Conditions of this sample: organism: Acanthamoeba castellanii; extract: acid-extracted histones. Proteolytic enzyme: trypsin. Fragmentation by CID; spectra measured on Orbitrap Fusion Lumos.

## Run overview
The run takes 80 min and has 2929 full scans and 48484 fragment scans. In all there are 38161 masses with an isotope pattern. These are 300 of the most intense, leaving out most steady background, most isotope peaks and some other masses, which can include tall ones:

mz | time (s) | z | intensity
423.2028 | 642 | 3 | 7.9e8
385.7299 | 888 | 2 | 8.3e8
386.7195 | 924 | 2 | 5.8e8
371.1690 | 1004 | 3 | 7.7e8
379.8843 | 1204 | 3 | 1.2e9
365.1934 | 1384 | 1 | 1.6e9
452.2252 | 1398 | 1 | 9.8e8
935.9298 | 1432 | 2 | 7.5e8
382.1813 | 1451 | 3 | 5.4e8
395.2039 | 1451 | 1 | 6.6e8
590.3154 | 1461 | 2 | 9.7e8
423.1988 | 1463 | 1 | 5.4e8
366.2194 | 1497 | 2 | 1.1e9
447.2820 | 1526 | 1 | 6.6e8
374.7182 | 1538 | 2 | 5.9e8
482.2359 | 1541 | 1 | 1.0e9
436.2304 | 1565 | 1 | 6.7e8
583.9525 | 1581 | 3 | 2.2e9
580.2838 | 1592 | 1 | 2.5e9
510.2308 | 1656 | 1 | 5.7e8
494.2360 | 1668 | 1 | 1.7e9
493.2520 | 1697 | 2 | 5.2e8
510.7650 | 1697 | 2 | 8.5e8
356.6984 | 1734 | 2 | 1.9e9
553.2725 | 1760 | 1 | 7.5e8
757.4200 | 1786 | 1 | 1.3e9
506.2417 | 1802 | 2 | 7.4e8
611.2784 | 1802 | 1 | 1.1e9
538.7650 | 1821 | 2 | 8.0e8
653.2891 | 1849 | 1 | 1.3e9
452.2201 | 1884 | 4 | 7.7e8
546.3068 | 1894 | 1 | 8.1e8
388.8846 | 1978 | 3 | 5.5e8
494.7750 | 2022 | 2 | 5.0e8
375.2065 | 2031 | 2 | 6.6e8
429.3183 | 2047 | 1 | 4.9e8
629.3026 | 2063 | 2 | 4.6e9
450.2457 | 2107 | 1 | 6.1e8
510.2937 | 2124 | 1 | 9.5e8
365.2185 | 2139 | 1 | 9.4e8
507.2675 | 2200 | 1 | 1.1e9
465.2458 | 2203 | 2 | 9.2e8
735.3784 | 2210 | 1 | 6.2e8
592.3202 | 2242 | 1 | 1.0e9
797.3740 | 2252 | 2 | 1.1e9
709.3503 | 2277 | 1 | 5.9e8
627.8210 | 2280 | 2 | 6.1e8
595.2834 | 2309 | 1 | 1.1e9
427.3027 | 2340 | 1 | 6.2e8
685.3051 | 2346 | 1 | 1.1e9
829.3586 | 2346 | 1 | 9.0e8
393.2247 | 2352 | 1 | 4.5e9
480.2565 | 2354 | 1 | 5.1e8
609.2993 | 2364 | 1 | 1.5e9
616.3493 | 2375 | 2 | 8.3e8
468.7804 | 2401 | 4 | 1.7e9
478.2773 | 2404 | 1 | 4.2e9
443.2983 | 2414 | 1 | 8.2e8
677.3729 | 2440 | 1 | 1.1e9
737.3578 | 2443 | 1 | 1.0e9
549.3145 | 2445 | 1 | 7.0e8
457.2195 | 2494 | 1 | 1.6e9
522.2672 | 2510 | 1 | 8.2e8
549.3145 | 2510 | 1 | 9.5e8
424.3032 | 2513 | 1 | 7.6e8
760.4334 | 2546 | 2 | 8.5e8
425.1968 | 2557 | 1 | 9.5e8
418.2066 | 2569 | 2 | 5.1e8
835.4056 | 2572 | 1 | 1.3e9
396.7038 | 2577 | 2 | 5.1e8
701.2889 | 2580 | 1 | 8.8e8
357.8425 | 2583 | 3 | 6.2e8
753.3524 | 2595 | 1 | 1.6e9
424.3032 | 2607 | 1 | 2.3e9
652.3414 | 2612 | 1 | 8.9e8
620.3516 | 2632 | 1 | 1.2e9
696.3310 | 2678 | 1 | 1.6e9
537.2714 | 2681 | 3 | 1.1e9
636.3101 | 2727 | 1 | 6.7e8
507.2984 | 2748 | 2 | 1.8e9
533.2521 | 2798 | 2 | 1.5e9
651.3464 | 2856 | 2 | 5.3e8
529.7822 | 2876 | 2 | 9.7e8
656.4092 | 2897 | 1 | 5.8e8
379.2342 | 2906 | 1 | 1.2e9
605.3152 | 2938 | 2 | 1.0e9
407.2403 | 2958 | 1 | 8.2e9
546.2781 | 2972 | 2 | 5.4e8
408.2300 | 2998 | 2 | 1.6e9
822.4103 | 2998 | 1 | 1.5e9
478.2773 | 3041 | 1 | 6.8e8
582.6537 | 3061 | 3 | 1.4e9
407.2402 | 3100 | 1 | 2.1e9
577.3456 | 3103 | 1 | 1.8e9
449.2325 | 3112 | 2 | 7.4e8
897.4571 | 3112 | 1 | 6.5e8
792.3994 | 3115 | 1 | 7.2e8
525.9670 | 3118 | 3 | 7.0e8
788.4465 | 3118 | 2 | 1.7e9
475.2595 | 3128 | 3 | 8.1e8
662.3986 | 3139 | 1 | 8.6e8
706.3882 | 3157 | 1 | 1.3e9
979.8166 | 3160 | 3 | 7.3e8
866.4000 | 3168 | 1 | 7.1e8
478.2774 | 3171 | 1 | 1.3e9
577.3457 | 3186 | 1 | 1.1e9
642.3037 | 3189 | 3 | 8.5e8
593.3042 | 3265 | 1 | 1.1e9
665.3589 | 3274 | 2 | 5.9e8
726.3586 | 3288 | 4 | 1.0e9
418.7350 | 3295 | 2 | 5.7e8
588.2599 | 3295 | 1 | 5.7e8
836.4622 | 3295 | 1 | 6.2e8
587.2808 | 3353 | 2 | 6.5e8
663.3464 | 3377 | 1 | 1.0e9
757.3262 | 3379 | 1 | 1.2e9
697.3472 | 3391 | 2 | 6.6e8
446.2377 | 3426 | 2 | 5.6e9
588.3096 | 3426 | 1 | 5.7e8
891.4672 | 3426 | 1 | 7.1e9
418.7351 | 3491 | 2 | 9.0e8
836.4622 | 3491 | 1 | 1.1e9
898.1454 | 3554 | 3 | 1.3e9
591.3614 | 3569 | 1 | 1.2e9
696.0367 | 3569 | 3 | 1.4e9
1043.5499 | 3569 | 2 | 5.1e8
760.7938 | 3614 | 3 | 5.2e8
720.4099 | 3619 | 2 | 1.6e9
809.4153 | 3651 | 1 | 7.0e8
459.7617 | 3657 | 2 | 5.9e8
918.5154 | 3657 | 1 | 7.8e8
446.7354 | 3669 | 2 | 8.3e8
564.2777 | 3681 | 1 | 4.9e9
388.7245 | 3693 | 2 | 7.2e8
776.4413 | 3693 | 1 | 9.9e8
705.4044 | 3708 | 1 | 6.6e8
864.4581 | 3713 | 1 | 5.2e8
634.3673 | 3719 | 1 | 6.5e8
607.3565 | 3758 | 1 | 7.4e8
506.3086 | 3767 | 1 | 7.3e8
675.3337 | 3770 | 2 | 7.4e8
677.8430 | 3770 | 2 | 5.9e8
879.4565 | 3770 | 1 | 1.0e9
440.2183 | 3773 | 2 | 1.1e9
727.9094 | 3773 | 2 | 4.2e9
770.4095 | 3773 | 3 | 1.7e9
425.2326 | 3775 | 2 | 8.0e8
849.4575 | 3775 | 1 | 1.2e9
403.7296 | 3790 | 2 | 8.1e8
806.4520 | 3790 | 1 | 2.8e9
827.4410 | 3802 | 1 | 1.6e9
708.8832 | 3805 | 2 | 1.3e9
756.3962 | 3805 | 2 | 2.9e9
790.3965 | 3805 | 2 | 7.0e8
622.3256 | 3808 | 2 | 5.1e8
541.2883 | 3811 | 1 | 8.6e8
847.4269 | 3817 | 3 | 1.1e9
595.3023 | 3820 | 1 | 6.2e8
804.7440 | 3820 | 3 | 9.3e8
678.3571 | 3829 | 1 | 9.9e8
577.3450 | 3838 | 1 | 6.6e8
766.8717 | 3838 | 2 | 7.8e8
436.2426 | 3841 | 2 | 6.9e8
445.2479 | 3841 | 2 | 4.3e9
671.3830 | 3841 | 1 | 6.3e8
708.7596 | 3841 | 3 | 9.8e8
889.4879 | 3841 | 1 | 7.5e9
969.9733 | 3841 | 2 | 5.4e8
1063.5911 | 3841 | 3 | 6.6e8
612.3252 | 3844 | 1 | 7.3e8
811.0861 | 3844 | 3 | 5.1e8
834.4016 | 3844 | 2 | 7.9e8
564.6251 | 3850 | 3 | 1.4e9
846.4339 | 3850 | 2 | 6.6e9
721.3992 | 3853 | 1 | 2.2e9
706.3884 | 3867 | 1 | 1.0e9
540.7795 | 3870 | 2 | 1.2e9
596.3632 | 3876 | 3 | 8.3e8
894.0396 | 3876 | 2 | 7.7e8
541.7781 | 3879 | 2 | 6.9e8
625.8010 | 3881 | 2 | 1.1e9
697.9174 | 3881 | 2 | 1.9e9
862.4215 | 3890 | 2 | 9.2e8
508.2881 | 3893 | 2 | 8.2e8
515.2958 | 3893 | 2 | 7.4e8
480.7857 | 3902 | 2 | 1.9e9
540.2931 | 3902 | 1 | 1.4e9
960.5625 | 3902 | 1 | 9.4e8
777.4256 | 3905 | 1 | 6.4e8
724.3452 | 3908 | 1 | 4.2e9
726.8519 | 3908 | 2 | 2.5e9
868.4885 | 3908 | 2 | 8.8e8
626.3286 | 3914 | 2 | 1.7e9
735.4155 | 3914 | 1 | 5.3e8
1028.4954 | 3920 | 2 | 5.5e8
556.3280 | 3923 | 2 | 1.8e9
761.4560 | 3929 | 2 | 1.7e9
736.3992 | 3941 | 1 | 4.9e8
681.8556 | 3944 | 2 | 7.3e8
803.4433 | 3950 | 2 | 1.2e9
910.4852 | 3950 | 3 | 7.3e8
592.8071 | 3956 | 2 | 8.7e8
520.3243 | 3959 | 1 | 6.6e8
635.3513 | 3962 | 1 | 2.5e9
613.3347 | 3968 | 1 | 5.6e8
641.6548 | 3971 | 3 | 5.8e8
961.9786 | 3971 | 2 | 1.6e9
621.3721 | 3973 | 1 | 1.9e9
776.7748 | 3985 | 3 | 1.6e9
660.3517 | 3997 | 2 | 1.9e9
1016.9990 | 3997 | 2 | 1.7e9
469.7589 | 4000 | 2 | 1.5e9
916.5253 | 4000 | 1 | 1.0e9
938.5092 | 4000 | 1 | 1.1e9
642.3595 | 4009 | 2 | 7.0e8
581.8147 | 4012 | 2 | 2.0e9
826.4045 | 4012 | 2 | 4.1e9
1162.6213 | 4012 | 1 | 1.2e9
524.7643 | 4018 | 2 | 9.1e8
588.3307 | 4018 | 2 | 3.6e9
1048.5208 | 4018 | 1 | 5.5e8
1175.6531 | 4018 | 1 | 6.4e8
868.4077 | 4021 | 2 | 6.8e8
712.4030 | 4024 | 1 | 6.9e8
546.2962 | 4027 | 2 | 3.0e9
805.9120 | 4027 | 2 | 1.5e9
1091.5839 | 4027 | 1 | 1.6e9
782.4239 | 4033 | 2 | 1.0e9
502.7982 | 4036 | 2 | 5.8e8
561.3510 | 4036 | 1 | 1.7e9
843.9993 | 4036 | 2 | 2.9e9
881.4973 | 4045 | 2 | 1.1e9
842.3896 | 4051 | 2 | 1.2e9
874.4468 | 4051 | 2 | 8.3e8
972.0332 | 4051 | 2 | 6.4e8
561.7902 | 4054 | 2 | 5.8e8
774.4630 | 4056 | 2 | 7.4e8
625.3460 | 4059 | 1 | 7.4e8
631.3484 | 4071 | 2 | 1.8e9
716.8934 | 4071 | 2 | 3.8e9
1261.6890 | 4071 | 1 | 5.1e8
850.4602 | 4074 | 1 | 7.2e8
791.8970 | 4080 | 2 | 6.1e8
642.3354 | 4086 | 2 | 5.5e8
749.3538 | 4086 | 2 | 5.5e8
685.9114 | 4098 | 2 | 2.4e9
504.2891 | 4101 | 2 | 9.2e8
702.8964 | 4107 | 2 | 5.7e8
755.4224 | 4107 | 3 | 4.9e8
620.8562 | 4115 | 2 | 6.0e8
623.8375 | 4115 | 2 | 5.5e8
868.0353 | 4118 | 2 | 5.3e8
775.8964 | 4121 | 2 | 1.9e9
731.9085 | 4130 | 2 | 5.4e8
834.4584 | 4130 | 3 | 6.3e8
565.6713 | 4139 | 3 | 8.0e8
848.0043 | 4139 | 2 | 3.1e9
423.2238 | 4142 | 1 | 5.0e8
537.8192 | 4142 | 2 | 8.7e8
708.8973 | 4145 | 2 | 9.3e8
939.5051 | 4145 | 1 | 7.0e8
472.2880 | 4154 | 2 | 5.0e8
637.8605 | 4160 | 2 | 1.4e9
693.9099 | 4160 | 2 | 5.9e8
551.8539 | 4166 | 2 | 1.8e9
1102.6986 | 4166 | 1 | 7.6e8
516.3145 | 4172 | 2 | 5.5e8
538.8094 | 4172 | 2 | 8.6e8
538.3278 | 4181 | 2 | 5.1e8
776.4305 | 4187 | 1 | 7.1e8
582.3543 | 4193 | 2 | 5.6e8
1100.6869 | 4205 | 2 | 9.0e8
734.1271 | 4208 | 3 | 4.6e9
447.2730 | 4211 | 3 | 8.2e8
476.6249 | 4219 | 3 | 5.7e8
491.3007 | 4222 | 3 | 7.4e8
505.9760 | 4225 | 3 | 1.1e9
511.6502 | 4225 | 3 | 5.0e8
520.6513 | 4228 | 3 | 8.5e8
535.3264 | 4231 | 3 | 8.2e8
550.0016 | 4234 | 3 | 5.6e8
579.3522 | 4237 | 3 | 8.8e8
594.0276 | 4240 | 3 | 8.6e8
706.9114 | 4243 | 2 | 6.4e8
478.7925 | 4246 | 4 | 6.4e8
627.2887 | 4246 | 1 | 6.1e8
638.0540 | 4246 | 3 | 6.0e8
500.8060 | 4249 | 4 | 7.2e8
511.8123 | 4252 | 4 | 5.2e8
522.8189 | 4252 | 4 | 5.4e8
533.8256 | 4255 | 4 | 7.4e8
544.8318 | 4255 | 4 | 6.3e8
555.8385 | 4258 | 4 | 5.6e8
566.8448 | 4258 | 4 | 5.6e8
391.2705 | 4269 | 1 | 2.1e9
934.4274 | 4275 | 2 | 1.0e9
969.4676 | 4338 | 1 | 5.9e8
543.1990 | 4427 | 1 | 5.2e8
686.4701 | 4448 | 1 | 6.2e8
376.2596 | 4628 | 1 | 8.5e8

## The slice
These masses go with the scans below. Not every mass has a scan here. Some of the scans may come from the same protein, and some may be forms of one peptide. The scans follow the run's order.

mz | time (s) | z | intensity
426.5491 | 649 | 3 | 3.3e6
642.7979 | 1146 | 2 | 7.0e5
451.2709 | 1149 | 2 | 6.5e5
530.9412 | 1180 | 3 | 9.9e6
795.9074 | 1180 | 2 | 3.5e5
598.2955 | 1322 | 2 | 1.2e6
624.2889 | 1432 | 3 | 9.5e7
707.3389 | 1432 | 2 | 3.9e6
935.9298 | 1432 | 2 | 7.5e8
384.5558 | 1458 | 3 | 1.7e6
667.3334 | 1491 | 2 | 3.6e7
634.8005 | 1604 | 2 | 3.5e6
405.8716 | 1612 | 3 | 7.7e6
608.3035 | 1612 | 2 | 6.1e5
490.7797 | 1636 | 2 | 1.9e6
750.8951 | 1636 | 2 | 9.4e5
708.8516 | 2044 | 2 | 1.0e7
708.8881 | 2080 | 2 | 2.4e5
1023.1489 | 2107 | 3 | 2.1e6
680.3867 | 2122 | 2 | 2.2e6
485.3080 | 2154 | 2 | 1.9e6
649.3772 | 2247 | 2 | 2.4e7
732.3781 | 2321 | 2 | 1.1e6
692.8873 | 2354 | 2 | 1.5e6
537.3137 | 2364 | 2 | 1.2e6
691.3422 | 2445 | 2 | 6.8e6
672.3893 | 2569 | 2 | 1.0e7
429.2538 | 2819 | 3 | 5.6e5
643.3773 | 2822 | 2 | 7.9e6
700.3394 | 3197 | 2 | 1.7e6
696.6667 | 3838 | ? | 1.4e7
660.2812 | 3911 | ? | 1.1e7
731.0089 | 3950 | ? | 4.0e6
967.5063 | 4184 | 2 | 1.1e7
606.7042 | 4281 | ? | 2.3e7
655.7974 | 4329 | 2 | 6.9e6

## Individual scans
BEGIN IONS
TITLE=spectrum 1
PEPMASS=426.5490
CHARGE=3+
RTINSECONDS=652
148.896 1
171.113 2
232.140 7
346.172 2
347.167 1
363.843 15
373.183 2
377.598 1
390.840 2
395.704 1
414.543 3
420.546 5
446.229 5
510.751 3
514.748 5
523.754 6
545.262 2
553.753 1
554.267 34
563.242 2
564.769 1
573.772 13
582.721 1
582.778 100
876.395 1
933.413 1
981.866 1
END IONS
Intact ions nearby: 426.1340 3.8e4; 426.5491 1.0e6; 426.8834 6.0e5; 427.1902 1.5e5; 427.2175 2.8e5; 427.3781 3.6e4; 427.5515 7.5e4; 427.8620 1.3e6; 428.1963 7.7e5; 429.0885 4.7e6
Candidate sequences: {"IGSETVKSEDGR": "very high"}
Protein: DNA/RNA-binding protein Alba (albA2, A0A060HN46, Nitrososphaera viennensis)
Matched peaks:
y11^2: 582.778
y10^2: 554.267
y11-H2O^2: 573.772
y2: 232.140
b10^2: 523.754
p-H2O^3: 420.546
b10-H2O^2: 514.748
y8^2: 446.229
y9^2: 510.751
y10-H2O^2: 545.262
b2: 171.113
y6^2: 346.172
y5: 563.242
y7^2: 395.704
y3: 347.167

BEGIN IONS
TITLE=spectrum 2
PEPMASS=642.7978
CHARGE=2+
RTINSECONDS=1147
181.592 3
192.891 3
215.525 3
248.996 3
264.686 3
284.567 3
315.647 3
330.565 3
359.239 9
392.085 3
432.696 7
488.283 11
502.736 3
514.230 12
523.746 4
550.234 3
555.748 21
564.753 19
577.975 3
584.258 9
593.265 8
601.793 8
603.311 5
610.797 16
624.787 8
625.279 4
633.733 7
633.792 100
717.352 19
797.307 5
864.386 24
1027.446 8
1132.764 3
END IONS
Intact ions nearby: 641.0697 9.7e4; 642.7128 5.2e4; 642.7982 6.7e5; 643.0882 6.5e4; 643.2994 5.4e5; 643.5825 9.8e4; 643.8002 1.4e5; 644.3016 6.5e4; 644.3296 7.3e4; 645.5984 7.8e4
Candidate sequences: {"VGTYM(ox)NDEK(prop)R": "moderate"}
Protein: Small ribosomal subunit protein uS19 (rps19p, A0A060HH67, Nitrososphaera viennensis), if the peptide is right
Matched peaks:
p-H2O^2: 633.792
y6: 864.386
b9^2: 555.748
y8^2: 564.753
y5: 717.352
p-CH4SO^2: 610.797
y7^2: 514.230
y3: 488.283
y9-H2O^2: 584.258
y2: 359.239
y7: 1027.446
y9^2: 593.265
y6^2: 432.696
b7: 797.307
y4: 603.311
b5-H2O: 550.234

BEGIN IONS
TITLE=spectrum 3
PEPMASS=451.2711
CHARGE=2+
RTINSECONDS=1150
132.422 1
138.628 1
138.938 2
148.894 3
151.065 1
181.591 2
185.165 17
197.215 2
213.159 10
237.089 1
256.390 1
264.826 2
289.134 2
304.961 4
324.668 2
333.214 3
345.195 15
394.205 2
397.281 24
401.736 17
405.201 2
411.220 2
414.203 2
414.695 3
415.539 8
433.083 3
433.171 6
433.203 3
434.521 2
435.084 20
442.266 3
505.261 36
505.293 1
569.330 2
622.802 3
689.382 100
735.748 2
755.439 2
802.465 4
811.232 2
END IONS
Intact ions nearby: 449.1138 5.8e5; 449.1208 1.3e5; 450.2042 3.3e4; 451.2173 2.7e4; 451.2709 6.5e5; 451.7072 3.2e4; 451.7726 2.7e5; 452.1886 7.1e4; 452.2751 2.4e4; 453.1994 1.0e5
Candidate sequences: {"VIK(prop)GDSVK": "high"}
Protein: Large ribosomal subunit protein uL24 (rpl24p, A0A060HGH2, Nitrososphaera viennensis)
Matched peaks:
y6: 689.382
y5: 505.261
b3: 397.281
a2: 185.165
y7^2: 401.736
y6^2: 345.195
b2: 213.159
y7: 802.465
p-H2O^2: 442.266
y3: 333.214
b5: 569.330

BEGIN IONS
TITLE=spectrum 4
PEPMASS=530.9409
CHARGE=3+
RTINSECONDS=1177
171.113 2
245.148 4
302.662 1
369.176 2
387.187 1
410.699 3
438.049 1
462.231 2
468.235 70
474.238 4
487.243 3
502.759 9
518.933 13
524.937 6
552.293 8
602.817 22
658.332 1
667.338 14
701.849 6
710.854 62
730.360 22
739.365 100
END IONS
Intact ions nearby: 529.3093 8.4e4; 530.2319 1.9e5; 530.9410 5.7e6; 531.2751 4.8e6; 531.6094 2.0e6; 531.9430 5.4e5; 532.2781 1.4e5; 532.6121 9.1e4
Relative to scan 1, the neutral mass is about 313.18 Da heavier. Recurring here: scan 1's b2. Shifted by that mass, divided by the ion's charge: scan 1's y6^2 to 502.759 (y8^2 here), y7^2 to 552.293 (y9^2 here), y8^2 to 602.817 (y10^2 here), y9^2 to 667.338 (y11^2 here), y10^2 to 710.854 (y12^2 here).
Candidate sequences: {"IGSETVK(prop)SEDGRTR": "high"}
Protein: DNA/RNA-binding protein Alba (albA2, A0A060HN46, Nitrososphaera viennensis)
Matched peaks:
y13^2: 739.365
y12^2: 710.854
y10^2: 602.817
y13-H2O^2: 730.360
y11^2: 667.338
y8^2: 502.759
y9^2: 552.293
p-H2O^3: 524.937
y12-H2O^2: 701.849
y4^2: 245.148
y12^3: 474.238
y7^2: 410.699
b4-H2O: 369.176
b2: 171.113
b4: 387.187
y5^2: 302.662
b12^2: 658.332

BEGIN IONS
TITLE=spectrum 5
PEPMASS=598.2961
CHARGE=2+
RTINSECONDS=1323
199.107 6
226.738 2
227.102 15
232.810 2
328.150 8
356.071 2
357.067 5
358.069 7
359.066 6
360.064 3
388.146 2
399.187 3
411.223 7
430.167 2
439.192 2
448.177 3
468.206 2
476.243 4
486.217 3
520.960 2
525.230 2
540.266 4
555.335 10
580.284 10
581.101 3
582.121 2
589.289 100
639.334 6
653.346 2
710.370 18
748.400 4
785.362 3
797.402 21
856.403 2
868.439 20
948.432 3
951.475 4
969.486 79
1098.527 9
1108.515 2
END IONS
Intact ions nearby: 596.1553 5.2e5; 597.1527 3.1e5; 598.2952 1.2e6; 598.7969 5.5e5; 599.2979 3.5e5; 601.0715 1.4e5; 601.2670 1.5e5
Candidate sequences: {"PETASGIEYTK": "very high"}
Protein: A-type ATP synthase subunit B (atpB, A0A060HSU8, Nitrososphaera viennensis)
Matched peaks:
p-H2O^2: 589.289
y9: 969.486
y7: 797.402
y8: 868.439
y6: 710.370
b2: 227.102
y10: 1098.527
b3: 328.150
y3: 411.223
a2: 199.107
y4: 540.266
y9-H2O^2: 476.243
y9-H2O: 951.475
b5: 486.217
b9: 948.432
b8: 785.362
b4: 399.187
b5-H2O: 468.206
y5: 653.346
b6-H2O: 525.230

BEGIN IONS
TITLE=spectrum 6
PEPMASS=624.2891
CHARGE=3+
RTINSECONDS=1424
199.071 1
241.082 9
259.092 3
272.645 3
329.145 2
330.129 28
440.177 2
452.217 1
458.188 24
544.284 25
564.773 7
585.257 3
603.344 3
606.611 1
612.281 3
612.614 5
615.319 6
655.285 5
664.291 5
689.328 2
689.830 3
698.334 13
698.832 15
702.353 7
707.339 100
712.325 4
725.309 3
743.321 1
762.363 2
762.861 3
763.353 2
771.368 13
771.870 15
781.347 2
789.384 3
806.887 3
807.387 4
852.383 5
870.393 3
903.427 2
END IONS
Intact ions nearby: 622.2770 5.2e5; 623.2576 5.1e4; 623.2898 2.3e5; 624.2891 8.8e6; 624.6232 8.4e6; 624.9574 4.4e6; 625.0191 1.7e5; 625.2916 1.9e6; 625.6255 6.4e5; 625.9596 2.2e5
Candidate sequences: {"(ac)-SEAQPSTPQNSSAPQGSR": "very high"}
Protein: DNA/RNA-binding protein Alba (albA2, A0A060HN46, Nitrososphaera viennensis)
Matched peaks:
y14^2: 707.339
b3: 330.129
y5: 544.284
b4: 458.188
y14-NH3^2: 698.832
y15^2 isotope: 771.870
y14-H2O^2: 698.334
y15^2: 771.368
b2-H2O: 241.082
y7: 702.353
y11^2: 564.773
y6: 615.319
y16^2 isotope: 807.387
y16^2: 806.887
b7-H2O: 725.309
y15-NH3^2: 762.861
y8: 789.384
y5^2: 272.645
b2: 259.092
b4-H2O: 440.177
y9: 903.427
internal-EAQ: 329.145
y15-H2O^2: 762.363
b7: 743.321
y9^2: 452.217

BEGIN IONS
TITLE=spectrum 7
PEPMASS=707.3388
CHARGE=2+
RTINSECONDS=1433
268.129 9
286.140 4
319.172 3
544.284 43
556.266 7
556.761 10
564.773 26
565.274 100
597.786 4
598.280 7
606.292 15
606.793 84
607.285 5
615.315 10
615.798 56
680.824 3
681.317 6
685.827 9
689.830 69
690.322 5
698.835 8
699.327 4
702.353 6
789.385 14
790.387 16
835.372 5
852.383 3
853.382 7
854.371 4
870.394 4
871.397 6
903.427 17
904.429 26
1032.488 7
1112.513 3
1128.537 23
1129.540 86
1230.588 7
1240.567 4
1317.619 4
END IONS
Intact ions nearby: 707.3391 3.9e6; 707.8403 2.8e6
Compared with scan 6, this peptide measures about 457.18 Da lighter. The two peak together, so the shorter may have broken off the longer in the ion source. Shared peaks include scan 6's y5, y6, y7, y8, y9 and y11^2. Moved by the same mass: that scan's b7 to 286.140 (b3 here).
Candidate sequences: {"PSTPQNSSAPQGSR": "very high"}
Protein: DNA/RNA-binding protein Alba (albA2, A0A060HN46, Nitrososphaera viennensis)
Matched peaks:
y5: 544.284
y11^2: 564.773
y11: 1128.537
y9: 903.427
y12-H2O^2: 606.292
y8: 789.385
y6: 615.315
b3-H2O: 268.129
y7: 702.353
b6-H2O: 607.285
b9: 870.394
b3: 286.140
b9-H2O: 852.383
y3: 319.172

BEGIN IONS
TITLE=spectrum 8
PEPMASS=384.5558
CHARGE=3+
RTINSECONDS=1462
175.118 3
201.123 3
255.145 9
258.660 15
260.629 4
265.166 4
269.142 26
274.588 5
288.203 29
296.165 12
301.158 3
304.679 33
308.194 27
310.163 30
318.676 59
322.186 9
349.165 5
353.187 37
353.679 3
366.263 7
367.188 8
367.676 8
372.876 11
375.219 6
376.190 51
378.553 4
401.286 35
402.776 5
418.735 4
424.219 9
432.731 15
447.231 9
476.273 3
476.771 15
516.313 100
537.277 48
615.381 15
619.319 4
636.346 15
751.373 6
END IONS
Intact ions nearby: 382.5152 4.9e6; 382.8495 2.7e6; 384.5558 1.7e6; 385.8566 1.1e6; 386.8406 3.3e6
Candidate sequences: {"NIHATVDILR": "high"}
Protein: Conserved oligomeric Golgi complex subunit 5 (CHLRE_17g721900v5, A0A2K3CQD5, Chlamydomonas reinhardtii)
Matched peaks:
y4: 516.313
b6^2: 318.676
b7^2: 376.190
b5: 537.277
y3: 401.286
b6-NH3^2: 310.163
y2: 288.203
y5^2: 308.194
b5^2: 269.142
b6: 636.346
y4^2: 258.660
y5: 615.381
b8^2: 432.731
b8-NH3^2: 424.219
internal-IHA: 322.186
b7-NH3^2: 367.676
b7-H2O^2: 367.188
b7: 751.373
b5-NH3^2: 260.629
p-H2O^3: 378.553
b6-NH3: 619.319
internal-TV: 201.123
y1: 175.118

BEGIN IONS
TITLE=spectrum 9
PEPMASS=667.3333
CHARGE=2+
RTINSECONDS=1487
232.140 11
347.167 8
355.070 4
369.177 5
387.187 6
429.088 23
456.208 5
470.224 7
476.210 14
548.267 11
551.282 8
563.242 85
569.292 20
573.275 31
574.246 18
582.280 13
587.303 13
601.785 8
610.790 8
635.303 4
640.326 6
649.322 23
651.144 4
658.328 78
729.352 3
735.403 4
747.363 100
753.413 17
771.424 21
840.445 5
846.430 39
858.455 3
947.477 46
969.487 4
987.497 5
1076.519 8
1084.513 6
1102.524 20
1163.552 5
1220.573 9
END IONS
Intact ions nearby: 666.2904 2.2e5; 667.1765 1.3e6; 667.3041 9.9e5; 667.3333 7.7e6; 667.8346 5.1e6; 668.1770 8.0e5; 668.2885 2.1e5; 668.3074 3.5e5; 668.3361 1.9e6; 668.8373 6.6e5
Compared with scan 1, this peptide measures about 56.03 Da heavier. Shared peaks include scan 1's y2, y3 and y5. Shifted by that mass, divided by the ion's charge: scan 1's y10^2 to 582.280, y11^2 to 610.790.
Candidate sequences: {"IGSETVK(prop)SEDGR": "high"}
Protein: DNA/RNA-binding protein Alba (albA2, A0A060HN46, Nitrososphaera viennensis)
Matched peaks:
y6: 747.363
y5: 563.242
p-H2O^2: 658.328
y8: 947.477
y7: 846.430
y10-H2O^2: 573.275
b7: 771.424
b6-H2O: 569.292
b10: 1102.524
b7-H2O: 753.413
y4: 476.210
y10^2: 582.280
b6: 587.303
y2: 232.140
y11: 1220.573
y3: 347.167
y11^2: 610.790
y9: 1076.519
y11-H2O^2: 601.785
b5-H2O: 470.224
b4: 387.187
b10-H2O: 1084.513
b4-H2O: 369.177
y10: 1163.552
b8-H2O: 840.445
b9: 987.497
b9-H2O: 969.487
y6-H2O: 729.352
b8: 858.455

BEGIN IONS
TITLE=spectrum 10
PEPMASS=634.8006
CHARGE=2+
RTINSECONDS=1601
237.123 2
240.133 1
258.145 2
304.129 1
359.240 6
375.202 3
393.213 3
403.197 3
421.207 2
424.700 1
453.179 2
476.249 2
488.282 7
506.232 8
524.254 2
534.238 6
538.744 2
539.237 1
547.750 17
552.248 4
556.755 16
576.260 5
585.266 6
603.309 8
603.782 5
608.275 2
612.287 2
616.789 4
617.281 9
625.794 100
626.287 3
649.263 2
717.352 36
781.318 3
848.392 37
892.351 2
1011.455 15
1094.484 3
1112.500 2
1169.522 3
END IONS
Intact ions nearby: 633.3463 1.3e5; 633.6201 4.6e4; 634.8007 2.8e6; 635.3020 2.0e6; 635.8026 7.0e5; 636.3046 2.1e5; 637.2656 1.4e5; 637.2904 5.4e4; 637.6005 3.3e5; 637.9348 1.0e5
Candidate sequences: {"VGTYMNDEK(prop)R": "moderate"}
Protein: Small ribosomal subunit protein uS19 (rps19p, A0A060HH67, Nitrososphaera viennensis), if the peptide is right
Matched peaks:
p-H2O^2: 625.794
y6: 848.392
y5: 717.352
b9^2: 547.750
y8^2: 556.755
y7: 1011.455
y7^2: 506.232
y4: 603.309
y3: 488.282
y2: 359.240
y9^2: 585.266
b5-H2O: 534.238
y9-H2O^2: 576.260
b5: 552.248
y9: 1169.522
p-NH3^2: 626.287
b7: 781.318
b4-H2O: 403.197
a4: 393.213
b9: 1094.484
b9-H2O^2: 538.744
y8: 1112.500
b3: 258.145
b8-H2O: 892.351
b6-NH3: 649.263
internal-GTYM: 453.179
b4: 421.207
a5: 524.254
y6^2: 424.700
b3-H2O: 240.133

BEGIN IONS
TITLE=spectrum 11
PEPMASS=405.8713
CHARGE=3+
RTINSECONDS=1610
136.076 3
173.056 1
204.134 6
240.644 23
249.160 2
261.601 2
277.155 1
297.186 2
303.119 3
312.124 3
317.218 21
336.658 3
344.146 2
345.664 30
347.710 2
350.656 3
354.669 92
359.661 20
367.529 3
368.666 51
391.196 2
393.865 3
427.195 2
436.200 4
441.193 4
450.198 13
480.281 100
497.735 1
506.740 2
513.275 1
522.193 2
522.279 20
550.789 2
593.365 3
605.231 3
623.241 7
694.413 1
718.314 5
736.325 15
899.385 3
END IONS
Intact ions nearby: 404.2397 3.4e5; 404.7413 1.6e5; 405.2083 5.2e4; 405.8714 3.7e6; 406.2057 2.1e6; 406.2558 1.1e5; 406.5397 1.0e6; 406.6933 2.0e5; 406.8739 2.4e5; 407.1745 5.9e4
Candidate sequences: {"DGPHDTIYIGK": "very high"}
Protein: DNA/RNA-binding protein Alba (albA2, A0A060HN46, Nitrososphaera viennensis)
Matched peaks:
y4: 480.281
b7^2: 368.666
y4^2: 240.644
y3: 317.218
b7-H2O^2: 359.661
y9^2: 522.279
b7: 736.325
b8^2: 450.198
b6: 623.241
y2: 204.134
b7-H2O: 718.314
b8-H2O^2: 441.193
immonium Y: 136.076
y10^3: 367.529
b6^2: 312.124
b6-H2O^2: 303.119
b6-H2O: 605.231
y5: 593.365
b8: 899.385
y5^2: 297.186
b9^2: 506.740
internal-IY-CO: 249.160
y10^2: 550.789
b5^2: 261.601
b5: 522.193
y6^2: 347.710
b2: 173.056
y6: 694.413
internal-IY: 277.155
b9-H2O^2: 497.735
y9-H2O^2: 513.275

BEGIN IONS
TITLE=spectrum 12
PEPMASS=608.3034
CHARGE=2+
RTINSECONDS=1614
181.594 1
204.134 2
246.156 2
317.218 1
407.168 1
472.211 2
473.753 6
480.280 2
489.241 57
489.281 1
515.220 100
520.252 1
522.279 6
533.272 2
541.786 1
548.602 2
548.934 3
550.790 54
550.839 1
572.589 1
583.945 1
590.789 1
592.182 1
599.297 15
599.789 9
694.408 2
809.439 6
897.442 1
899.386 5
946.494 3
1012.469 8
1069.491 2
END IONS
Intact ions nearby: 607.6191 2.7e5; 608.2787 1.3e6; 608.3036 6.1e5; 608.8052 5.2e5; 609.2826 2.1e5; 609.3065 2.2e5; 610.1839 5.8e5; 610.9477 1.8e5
The same neutral mass as scan 11, in a different charge state and at about the same time. The peaks in common include scan 11's b8, y2, y3, y4, y6, y9^2 and y10^2.
Candidate sequences: {"DGPHDTIYIGK": "very high"}
Protein: DNA/RNA-binding protein Alba (albA2, A0A060HN46, Nitrososphaera viennensis)
Matched peaks:
y10^2: 550.790
p-H2O^2: 599.297
p-NH3^2: 599.789
b9: 1012.469
y8^2: 473.753
y9^2: 522.279
y7: 809.439
b8: 899.386
y8: 946.494
y4: 480.280
y6: 694.408
y2: 204.134
b10: 1069.491
b4: 407.168
y3: 317.218
y10-H2O^2: 541.786

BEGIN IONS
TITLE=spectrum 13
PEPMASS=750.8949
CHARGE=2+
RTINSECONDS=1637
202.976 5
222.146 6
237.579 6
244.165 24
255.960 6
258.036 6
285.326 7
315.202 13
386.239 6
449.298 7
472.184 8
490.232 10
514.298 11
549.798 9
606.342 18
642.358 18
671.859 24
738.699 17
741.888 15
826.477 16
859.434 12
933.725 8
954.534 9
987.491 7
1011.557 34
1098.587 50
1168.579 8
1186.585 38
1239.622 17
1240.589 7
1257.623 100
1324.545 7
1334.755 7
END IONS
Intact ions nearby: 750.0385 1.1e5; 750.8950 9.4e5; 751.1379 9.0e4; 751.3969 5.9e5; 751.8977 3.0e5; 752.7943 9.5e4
Candidate sequences: no peptide assigned

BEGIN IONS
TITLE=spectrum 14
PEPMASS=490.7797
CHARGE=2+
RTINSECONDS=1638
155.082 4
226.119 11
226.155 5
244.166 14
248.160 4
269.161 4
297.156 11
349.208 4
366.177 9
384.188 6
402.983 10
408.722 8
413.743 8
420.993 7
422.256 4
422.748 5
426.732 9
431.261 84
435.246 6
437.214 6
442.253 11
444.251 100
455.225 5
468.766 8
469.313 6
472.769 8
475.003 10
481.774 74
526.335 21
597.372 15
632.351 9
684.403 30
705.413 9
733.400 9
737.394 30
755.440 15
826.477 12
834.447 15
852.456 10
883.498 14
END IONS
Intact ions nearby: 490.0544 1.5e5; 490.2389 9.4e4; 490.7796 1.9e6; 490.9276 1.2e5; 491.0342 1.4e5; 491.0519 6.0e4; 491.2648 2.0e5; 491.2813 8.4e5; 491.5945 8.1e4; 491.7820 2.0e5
Candidate sequences: {"PGAASAGPKPK": "very high"}
Protein: Prefoldin subunit beta (pfdB, A0A060HM00, Nitrososphaera viennensis)
Matched peaks:
p-H2O^2: 481.774
b9: 737.394
y7: 684.403
y5: 526.335
y6: 597.372
b10: 834.447
y8: 755.440
y10: 883.498
y2: 244.166
y9: 826.477
b4: 297.156
b3: 226.119
y10^2: 442.253
b5-H2O: 366.177
b10-H2O^2: 408.722
y9^2: 413.743
b6-H2O: 437.214
y4: 469.313
b5: 384.188
b6: 455.225
y2-H2O: 226.155
a4: 269.161
b2: 155.082

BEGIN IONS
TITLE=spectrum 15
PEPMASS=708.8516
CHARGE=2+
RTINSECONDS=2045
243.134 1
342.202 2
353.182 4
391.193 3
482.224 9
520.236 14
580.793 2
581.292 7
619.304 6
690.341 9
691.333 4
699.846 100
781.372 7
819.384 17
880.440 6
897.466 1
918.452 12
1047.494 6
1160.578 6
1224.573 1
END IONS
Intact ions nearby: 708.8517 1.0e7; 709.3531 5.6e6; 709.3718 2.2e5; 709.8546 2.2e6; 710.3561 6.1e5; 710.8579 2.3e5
Candidate sequences: {"QQLEVEAVETDR": "very high"}
Protein: Prefoldin subunit beta (pfdB, A0A060HM00, Nitrososphaera viennensis)
Matched peaks:
p-H2O^2: 699.846
y7: 819.384
y4: 520.236
y8: 918.452
y6: 690.341
b4-NH3: 482.224
b7-NH3: 781.372
b5-NH3: 581.292
b8-NH3: 880.440
y10: 1160.578
y5: 619.304
y9: 1047.494
b3-NH3: 353.182
y3: 391.193
y10^2: 580.793
internal-LEV: 342.202
b8: 897.466
internal-LE: 243.134
b11-H2O: 1224.573

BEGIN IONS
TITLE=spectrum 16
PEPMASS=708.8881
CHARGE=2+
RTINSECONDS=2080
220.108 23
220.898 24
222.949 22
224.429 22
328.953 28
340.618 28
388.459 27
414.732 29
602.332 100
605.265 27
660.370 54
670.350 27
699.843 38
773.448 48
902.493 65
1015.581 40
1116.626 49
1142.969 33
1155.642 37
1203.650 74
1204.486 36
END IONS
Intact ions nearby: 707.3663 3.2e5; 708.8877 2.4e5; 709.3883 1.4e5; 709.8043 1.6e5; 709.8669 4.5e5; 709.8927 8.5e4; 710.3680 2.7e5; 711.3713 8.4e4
Candidate sequences: {"NVSTIEIEIRKD": "very high"}
Protein: DNA/RNA-binding protein Alba (albA2, A0A060HN46, Nitrososphaera viennensis)
Matched peaks:
y10^2: 602.332
y10: 1203.650
y7: 902.493
y5: 660.370
y9: 1116.626
y6: 773.448
y8: 1015.581
b10: 1155.642

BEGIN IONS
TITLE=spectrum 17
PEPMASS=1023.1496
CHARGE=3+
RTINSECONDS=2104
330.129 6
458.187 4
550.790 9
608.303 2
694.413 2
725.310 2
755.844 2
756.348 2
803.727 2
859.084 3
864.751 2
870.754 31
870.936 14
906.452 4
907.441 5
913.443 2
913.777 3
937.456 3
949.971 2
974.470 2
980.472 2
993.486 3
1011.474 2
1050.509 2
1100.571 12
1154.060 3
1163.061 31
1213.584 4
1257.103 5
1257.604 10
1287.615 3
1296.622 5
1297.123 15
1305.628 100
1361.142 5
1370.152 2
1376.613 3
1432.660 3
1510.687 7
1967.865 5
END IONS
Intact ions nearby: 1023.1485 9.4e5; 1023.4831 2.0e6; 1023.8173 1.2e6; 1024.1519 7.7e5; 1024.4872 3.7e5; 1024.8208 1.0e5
Against scan 6, the neutral mass is about 1196.58 Da heavier. The peaks in common include scan 6's b3 and b4. Moved by the same mass, divided by the ion's charge: that scan's y5^2 to 870.936 (y16^2 here), y9^2 to 1050.509 (y20^2 here), y11^2 to 1163.061 (y22^2 here), y14^2 to 1305.628 (y25^2 here).
Candidate sequences: {"(ac)-SEAQPSTPQNSSAPQGSRDGPHDTIYIGK": "very high"}
Protein: DNA/RNA-binding protein Alba (albA2, A0A060HN46, Nitrososphaera viennensis)
Matched peaks:
y25^2: 1305.628
y22^2: 1163.061
y25-NH3^2: 1297.123
y16^2: 870.936
y10: 1100.571
y24^2 isotope: 1257.604
y10^2: 550.790
b3: 330.129
y26-NH3^2: 1361.142
y25-H2O^2: 1296.622
b19: 1967.865
y24^2: 1257.103
y23^2: 1213.584
y17^2: 906.452
b4: 458.187
y19^2: 993.486
y26^3 isotope: 913.777
y22-H2O^2: 1154.060
b27^2: 1432.660
y18^2: 949.971
y6: 694.413
b7-H2O: 725.310
y20^2: 1050.509
y11^2: 608.303
y26^3: 913.443

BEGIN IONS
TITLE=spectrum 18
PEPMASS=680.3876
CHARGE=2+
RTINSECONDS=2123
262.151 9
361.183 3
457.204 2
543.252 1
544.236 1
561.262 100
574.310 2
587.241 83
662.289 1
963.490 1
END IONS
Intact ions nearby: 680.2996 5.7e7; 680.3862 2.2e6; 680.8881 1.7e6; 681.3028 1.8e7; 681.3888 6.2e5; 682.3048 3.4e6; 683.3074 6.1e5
Candidate sequences: {"VIK(prop)GDSVK(prop)VM(ox)R": "low"}
Protein: Large ribosomal subunit protein uL24 (rpl24p, A0A060HGH2, Nitrososphaera viennensis), if the peptide is right
Matched peaks:
y9^2: 574.310
y8: 963.490

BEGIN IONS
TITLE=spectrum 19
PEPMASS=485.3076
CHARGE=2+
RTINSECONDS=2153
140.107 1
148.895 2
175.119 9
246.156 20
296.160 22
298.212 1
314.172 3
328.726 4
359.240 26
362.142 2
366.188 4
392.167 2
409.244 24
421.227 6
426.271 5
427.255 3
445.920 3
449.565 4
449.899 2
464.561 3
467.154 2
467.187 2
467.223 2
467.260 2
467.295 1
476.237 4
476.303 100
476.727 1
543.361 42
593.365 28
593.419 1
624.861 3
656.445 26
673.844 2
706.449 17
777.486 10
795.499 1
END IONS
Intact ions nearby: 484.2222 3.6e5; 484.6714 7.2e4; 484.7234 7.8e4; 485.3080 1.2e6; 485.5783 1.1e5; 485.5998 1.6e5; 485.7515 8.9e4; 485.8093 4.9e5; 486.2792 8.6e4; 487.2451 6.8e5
Candidate sequences: {"EK(prop)IK(prop)LAR": "high"}
Protein: Small ribosomal subunit protein uS19 (rps19p, A0A060HH67, Nitrososphaera viennensis)
Matched peaks:
p-H2O^2: 476.303
y4: 543.361
b4-H2O: 593.365
y3: 359.240
y5: 656.445
b3-H2O: 409.244
b2-H2O: 296.160
y2: 246.156
b5-H2O: 706.449
b6-H2O: 777.486
y1: 175.119
y5^2: 328.726
b2: 314.172
b3: 427.255
b6: 795.499
internal-K(prop)I: 298.212

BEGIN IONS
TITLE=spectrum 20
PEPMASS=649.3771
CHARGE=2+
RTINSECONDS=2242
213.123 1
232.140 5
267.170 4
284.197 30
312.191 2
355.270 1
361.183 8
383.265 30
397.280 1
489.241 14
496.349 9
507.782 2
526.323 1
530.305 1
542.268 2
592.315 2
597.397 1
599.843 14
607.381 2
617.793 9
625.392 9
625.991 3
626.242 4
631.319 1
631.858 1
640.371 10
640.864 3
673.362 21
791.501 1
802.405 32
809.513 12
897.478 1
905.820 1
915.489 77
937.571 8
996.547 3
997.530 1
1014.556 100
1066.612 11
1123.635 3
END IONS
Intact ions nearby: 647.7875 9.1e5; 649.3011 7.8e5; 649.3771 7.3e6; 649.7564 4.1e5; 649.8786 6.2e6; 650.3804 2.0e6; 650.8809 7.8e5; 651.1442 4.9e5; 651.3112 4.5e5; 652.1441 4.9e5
Candidate sequences: {"VK(prop)VLEK(prop)QEGR": "high"}
Protein: Prefoldin subunit beta (pfdB, A0A060HM00, Nitrososphaera viennensis)
Matched peaks:
y8: 1014.556
y7: 915.489
y6: 802.405
b3: 383.265
b2: 284.197
y5: 673.362
y4: 489.241
y9^2: 599.843
b6: 809.513
b8: 1066.612
p-H2O^2: 640.371
b4: 496.349
b5: 625.392
b7: 937.571
y3: 361.183
y2: 232.140
b2-NH3: 267.170
p-NH3^2: 640.864
b9: 1123.635
y8-H2O: 996.547
y8^2: 507.782
b5-H2O: 607.381
y8-NH3: 997.530
a3: 355.270
internal-K(prop)VLE: 526.323
internal-K(prop)VL: 397.280
b6-H2O: 791.501
y7-H2O: 897.478
a5: 597.397

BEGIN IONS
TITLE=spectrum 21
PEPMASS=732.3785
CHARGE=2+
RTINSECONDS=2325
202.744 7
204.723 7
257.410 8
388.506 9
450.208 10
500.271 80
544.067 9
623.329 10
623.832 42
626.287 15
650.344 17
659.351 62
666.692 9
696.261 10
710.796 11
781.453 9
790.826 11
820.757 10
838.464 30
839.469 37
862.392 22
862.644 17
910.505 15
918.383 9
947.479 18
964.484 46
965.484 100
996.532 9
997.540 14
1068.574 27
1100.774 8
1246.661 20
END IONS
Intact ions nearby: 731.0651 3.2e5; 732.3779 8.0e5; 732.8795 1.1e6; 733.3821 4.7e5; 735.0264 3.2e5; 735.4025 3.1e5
Candidate sequences: {"GGGPGAASAGPK(prop)PK(prop)AE": "low"}
Protein: Prefoldin subunit beta (pfdB, A0A060HM00, Nitrososphaera viennensis), if the peptide is right
Matched peaks:
y4: 500.271
b12: 964.484
y7: 838.464
b15-NH3^2: 650.344
b9: 626.287
b7-H2O: 450.208
b14^2: 623.329
y9: 996.532
y6: 781.453

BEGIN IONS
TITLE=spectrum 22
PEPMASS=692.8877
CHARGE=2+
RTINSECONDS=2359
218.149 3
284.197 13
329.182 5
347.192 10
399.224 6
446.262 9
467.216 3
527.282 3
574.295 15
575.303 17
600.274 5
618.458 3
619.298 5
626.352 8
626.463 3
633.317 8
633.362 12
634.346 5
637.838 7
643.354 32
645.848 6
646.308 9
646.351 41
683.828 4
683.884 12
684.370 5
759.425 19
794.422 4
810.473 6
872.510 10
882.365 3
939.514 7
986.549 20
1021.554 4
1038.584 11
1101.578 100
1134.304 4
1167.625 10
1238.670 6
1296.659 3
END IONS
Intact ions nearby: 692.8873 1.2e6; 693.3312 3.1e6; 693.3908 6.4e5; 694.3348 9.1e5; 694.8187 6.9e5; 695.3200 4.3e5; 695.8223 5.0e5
Candidate sequences: {"VK(prop)DNLK(prop)EVEAK": "high"}
Protein: Prefoldin subunit beta (pfdB, A0A060HM00, Nitrososphaera viennensis)
Matched peaks:
y9: 1101.578
y10^2: 643.354
y8: 986.549
y6: 759.425
y5: 575.303
b2: 284.197
p-H2O^2: 683.884
b8: 1038.584
y3: 347.192
y7: 872.510
b9: 1167.625
y4: 446.262
b5: 626.352
b7: 939.514
b3: 399.224
b6: 810.473
b10: 1238.670
y3-H2O: 329.182
p-NH3^2: 684.370
y10-H2O^2: 634.346
b8-NH3: 1021.554
internal-K(prop)DNL: 527.282
y2: 218.149

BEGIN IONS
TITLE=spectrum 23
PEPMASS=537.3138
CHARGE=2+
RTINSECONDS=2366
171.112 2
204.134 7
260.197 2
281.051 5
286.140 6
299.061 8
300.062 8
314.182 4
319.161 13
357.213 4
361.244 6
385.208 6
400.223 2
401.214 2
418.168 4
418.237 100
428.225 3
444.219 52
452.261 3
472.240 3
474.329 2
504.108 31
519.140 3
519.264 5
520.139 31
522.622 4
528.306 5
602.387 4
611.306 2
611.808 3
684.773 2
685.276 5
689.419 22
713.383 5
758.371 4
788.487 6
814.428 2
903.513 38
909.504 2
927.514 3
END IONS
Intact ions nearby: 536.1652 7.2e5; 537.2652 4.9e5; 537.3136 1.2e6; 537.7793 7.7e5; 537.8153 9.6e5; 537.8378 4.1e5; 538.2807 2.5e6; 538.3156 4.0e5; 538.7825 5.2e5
Candidate sequences: {"AVDVSQITIK": "very high"}
Protein: DNA/RNA-binding protein Alba (albA2, A0A060HN46, Nitrososphaera viennensis)
Matched peaks:
y8: 903.513
y6: 689.419
y7: 788.487
b4: 385.208
y3: 361.244
b3: 286.140
p-H2O^2: 528.306
b7: 713.383
y5: 602.387
a4: 357.213
y8^2: 452.261
b9: 927.514
b5: 472.240
b8: 814.428
b9-H2O: 909.504
y4: 474.329
b2: 171.112
y2: 260.197

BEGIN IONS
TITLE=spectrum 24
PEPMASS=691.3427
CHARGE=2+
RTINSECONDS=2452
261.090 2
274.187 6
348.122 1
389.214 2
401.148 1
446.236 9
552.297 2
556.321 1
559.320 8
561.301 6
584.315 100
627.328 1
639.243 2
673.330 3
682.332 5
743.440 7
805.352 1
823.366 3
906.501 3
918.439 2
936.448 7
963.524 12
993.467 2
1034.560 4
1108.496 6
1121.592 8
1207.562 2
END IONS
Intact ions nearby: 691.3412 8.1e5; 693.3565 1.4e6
Candidate sequences: {"MESAGYK(prop)IGDVR": "high"}
Protein: DNA/RNA-binding protein Alba (albA2, A0A060HN46, Nitrososphaera viennensis)
Matched peaks:
y8: 963.524
y4: 446.236
y10: 1121.592
y5: 559.320
y6: 743.440
b8: 936.448
b10: 1108.496
y10^2: 561.301
y2: 274.187
p-H2O^2: 682.332
y9: 1034.560
y7: 906.501
b7: 823.366
b8-H2O: 918.439
b9: 993.467
b6: 639.243
y10-H2O^2: 552.297
b11: 1207.562
b2: 261.090
y3: 389.214
b4-H2O: 401.148
b7-H2O: 805.352
b3: 348.122

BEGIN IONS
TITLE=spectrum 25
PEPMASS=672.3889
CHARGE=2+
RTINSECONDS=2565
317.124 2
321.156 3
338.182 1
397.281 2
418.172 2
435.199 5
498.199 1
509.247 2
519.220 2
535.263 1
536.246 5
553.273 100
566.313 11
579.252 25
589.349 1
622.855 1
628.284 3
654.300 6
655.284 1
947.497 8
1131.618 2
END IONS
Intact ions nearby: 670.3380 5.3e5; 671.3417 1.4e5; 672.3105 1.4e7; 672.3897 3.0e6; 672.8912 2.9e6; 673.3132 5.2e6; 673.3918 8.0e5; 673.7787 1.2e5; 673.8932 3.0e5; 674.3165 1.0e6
Candidate sequences: {"VIK(prop)GDSVK(prop)VMR": "low"}
Protein: Large ribosomal subunit protein uL24 (rpl24p, A0A060HGH2, Nitrososphaera viennensis), if the peptide is right
Matched peaks:
y9^2: 566.313
y8: 947.497
y9: 1131.618
b3: 397.281
y4: 589.349
y10^2: 622.855

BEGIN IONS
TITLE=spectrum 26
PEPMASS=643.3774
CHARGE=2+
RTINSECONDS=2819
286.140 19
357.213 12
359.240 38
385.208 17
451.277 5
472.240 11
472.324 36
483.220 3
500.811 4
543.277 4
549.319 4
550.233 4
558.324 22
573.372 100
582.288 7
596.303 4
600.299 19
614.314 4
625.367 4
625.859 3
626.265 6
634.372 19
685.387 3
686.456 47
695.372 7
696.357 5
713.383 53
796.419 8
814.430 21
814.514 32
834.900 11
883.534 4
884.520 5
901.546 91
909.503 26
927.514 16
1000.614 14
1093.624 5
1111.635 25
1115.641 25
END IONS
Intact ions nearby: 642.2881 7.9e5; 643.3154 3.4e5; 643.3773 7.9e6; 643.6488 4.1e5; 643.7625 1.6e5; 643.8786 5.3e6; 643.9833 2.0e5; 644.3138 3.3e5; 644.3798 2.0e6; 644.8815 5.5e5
Relative to scan 23, the neutral mass is about 212.13 Da heavier. Shared peaks include that scan's b3, b4, b5, b7, b8 and b9. Shifted by that mass: scan 23's y2 to 472.324 (y3 here), y3 to 573.372 (y4 here), y4 to 686.456 (y5 here), y5 to 814.514 (y6 here), y6 to 901.546 (y7 here).
Candidate sequences: {"AVDVSQITIK(prop)R": "high"}
Protein: DNA/RNA-binding protein Alba (albA2, A0A060HN46, Nitrososphaera viennensis)
Matched peaks:
y4: 573.372
y7: 901.546
b7: 713.383
y5: 686.456
y2: 359.240
y3: 472.324
y6: 814.514
b9-H2O: 909.503
y9: 1115.641
b10: 1111.635
y9^2: 558.324
b8: 814.430
b6: 600.299
p-H2O^2: 634.372
b3: 286.140
b4: 385.208
b9: 927.514
y8: 1000.614
a4: 357.213
b5: 472.240
b8-H2O: 796.419
b7-H2O: 695.372
b6-H2O: 582.288
y7-NH3: 884.520
b7-NH3: 696.357
b10-H2O: 1093.624
y7^2: 451.277
y7-H2O: 883.534
y8^2: 500.811
y9-H2O^2: 549.319
a7: 685.387

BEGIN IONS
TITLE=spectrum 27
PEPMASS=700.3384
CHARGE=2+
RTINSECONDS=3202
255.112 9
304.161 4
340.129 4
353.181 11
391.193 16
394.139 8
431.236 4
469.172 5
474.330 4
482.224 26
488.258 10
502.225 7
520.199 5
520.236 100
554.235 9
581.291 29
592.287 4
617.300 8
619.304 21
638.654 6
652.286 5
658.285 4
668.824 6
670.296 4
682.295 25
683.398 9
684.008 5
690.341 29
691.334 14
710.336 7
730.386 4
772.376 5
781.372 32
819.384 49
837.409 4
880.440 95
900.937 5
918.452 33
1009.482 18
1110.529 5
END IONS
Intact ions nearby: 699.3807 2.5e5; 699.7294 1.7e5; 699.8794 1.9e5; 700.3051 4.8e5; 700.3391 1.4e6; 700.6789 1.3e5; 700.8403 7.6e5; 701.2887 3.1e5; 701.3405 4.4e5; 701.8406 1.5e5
Against scan 15, the neutral mass is about 17.03 Da lighter. Shared peaks include scan 15's y3, y4, y5, y6, y7 and y8. Moved by the same mass: that scan's b8 to 880.440.
Candidate sequences: {"(pyro)-QQLEVEAVETDR": "very high"}
Protein: Prefoldin subunit beta (pfdB, A0A060HM00, Nitrososphaera viennensis)
Matched peaks:
y4: 520.236
b8: 880.440
y7: 819.384
y8: 918.452
b7: 781.372
y6: 690.341
b5: 581.291
b4: 482.224
y5: 619.304
b9: 1009.482
y3: 391.193
p-H2O^2: 691.334
b3: 353.181
y4-H2O: 502.225
b6: 710.336
b10: 1110.529

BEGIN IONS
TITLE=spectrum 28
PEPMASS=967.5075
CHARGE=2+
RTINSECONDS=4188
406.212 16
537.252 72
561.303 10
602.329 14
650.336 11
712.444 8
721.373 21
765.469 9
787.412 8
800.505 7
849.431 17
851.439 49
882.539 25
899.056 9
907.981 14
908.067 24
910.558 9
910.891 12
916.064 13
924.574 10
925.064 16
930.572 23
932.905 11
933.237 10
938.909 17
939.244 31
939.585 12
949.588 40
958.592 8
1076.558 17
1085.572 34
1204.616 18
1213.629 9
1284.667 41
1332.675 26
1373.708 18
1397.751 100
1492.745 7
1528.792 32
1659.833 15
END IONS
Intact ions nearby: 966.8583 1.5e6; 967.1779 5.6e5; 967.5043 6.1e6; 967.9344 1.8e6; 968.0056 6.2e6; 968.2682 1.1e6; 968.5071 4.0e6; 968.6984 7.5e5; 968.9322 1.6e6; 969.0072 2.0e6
Candidate sequences: no peptide assigned

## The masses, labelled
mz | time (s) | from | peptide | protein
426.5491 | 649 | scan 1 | IGSETVKSEDGR | albA2
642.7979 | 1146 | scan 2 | VGTYM(ox)NDEK(prop)R (uncertain) | rps19p, if the peptide is right
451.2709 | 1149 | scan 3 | VIK(prop)GDSVK | rpl24p
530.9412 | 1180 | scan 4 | IGSETVK(prop)SEDGRTR | albA2
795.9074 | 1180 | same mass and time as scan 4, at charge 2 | IGSETVK(prop)SEDGRTR | albA2
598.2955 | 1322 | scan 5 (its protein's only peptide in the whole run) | PETASGIEYTK | atpB (rests on one peptide)
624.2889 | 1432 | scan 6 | (ac)-SEAQPSTPQNSSAPQGSR | albA2
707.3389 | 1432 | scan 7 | PSTPQNSSAPQGSR | albA2
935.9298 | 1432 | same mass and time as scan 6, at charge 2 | (ac)-SEAQPSTPQNSSAPQGSR | albA2
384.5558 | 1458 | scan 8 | NIHATVDILR | Conserved oligomeric Golgi complex subunit 5 (A0A2K3CQD5)
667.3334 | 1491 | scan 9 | IGSETVK(prop)SEDGR | albA2
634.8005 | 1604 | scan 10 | VGTYMNDEK(prop)R (uncertain) | rps19p, if the peptide is right
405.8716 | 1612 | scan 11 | DGPHDTIYIGK | albA2
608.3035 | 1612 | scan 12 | DGPHDTIYIGK | albA2
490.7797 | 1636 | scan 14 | PGAASAGPKPK | pfdB
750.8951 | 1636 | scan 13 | no label | -
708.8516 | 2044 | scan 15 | QQLEVEAVETDR | pfdB
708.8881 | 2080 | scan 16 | NVSTIEIEIRKD | albA2
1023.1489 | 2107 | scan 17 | (ac)-SEAQPSTPQNSSAPQGSRDGPHDTIYIGK | albA2
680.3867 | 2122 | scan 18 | VIK(prop)GDSVK(prop)VM(ox)R (only a guess) | rpl24p, if the peptide is right
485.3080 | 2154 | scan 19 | EK(prop)IK(prop)LAR | rps19p
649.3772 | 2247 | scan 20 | VK(prop)VLEK(prop)QEGR | pfdB
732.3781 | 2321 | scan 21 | GGGPGAASAGPK(prop)PK(prop)AE (only a guess) | pfdB, if the peptide is right
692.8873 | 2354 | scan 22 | VK(prop)DNLK(prop)EVEAK | pfdB
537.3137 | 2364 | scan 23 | AVDVSQITIK | albA2
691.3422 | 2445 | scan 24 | MESAGYK(prop)IGDVR | albA2
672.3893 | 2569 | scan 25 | VIK(prop)GDSVK(prop)VMR (only a guess) | rpl24p, if the peptide is right
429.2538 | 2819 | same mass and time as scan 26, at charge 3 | AVDVSQITIK(prop)R | albA2
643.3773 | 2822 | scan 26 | AVDVSQITIK(prop)R | albA2
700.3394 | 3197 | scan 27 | (pyro)-QQLEVEAVETDR | pfdB
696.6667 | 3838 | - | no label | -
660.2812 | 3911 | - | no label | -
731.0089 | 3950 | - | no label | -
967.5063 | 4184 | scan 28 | no label | -
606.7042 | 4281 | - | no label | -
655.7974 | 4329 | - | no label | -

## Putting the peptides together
- Scans 1, 4, 6, 7, 9, 11, 12, 16, 17, 23, 24 and 26: 10 peptides of DNA/RNA-binding protein Alba (albA2, A0A060HN46, Nitrososphaera viennensis). These scans cover residues 2-30 and 62-110 of its 110 residues.
- Scans 14, 15, 20, 22 and 27: 4 peptides of Prefoldin subunit beta (pfdB, A0A060HM00, Nitrososphaera viennensis). These scans cover residues 5-16, 61-81 and 91-101 of its 103 residues. Scan 21 may belong here too.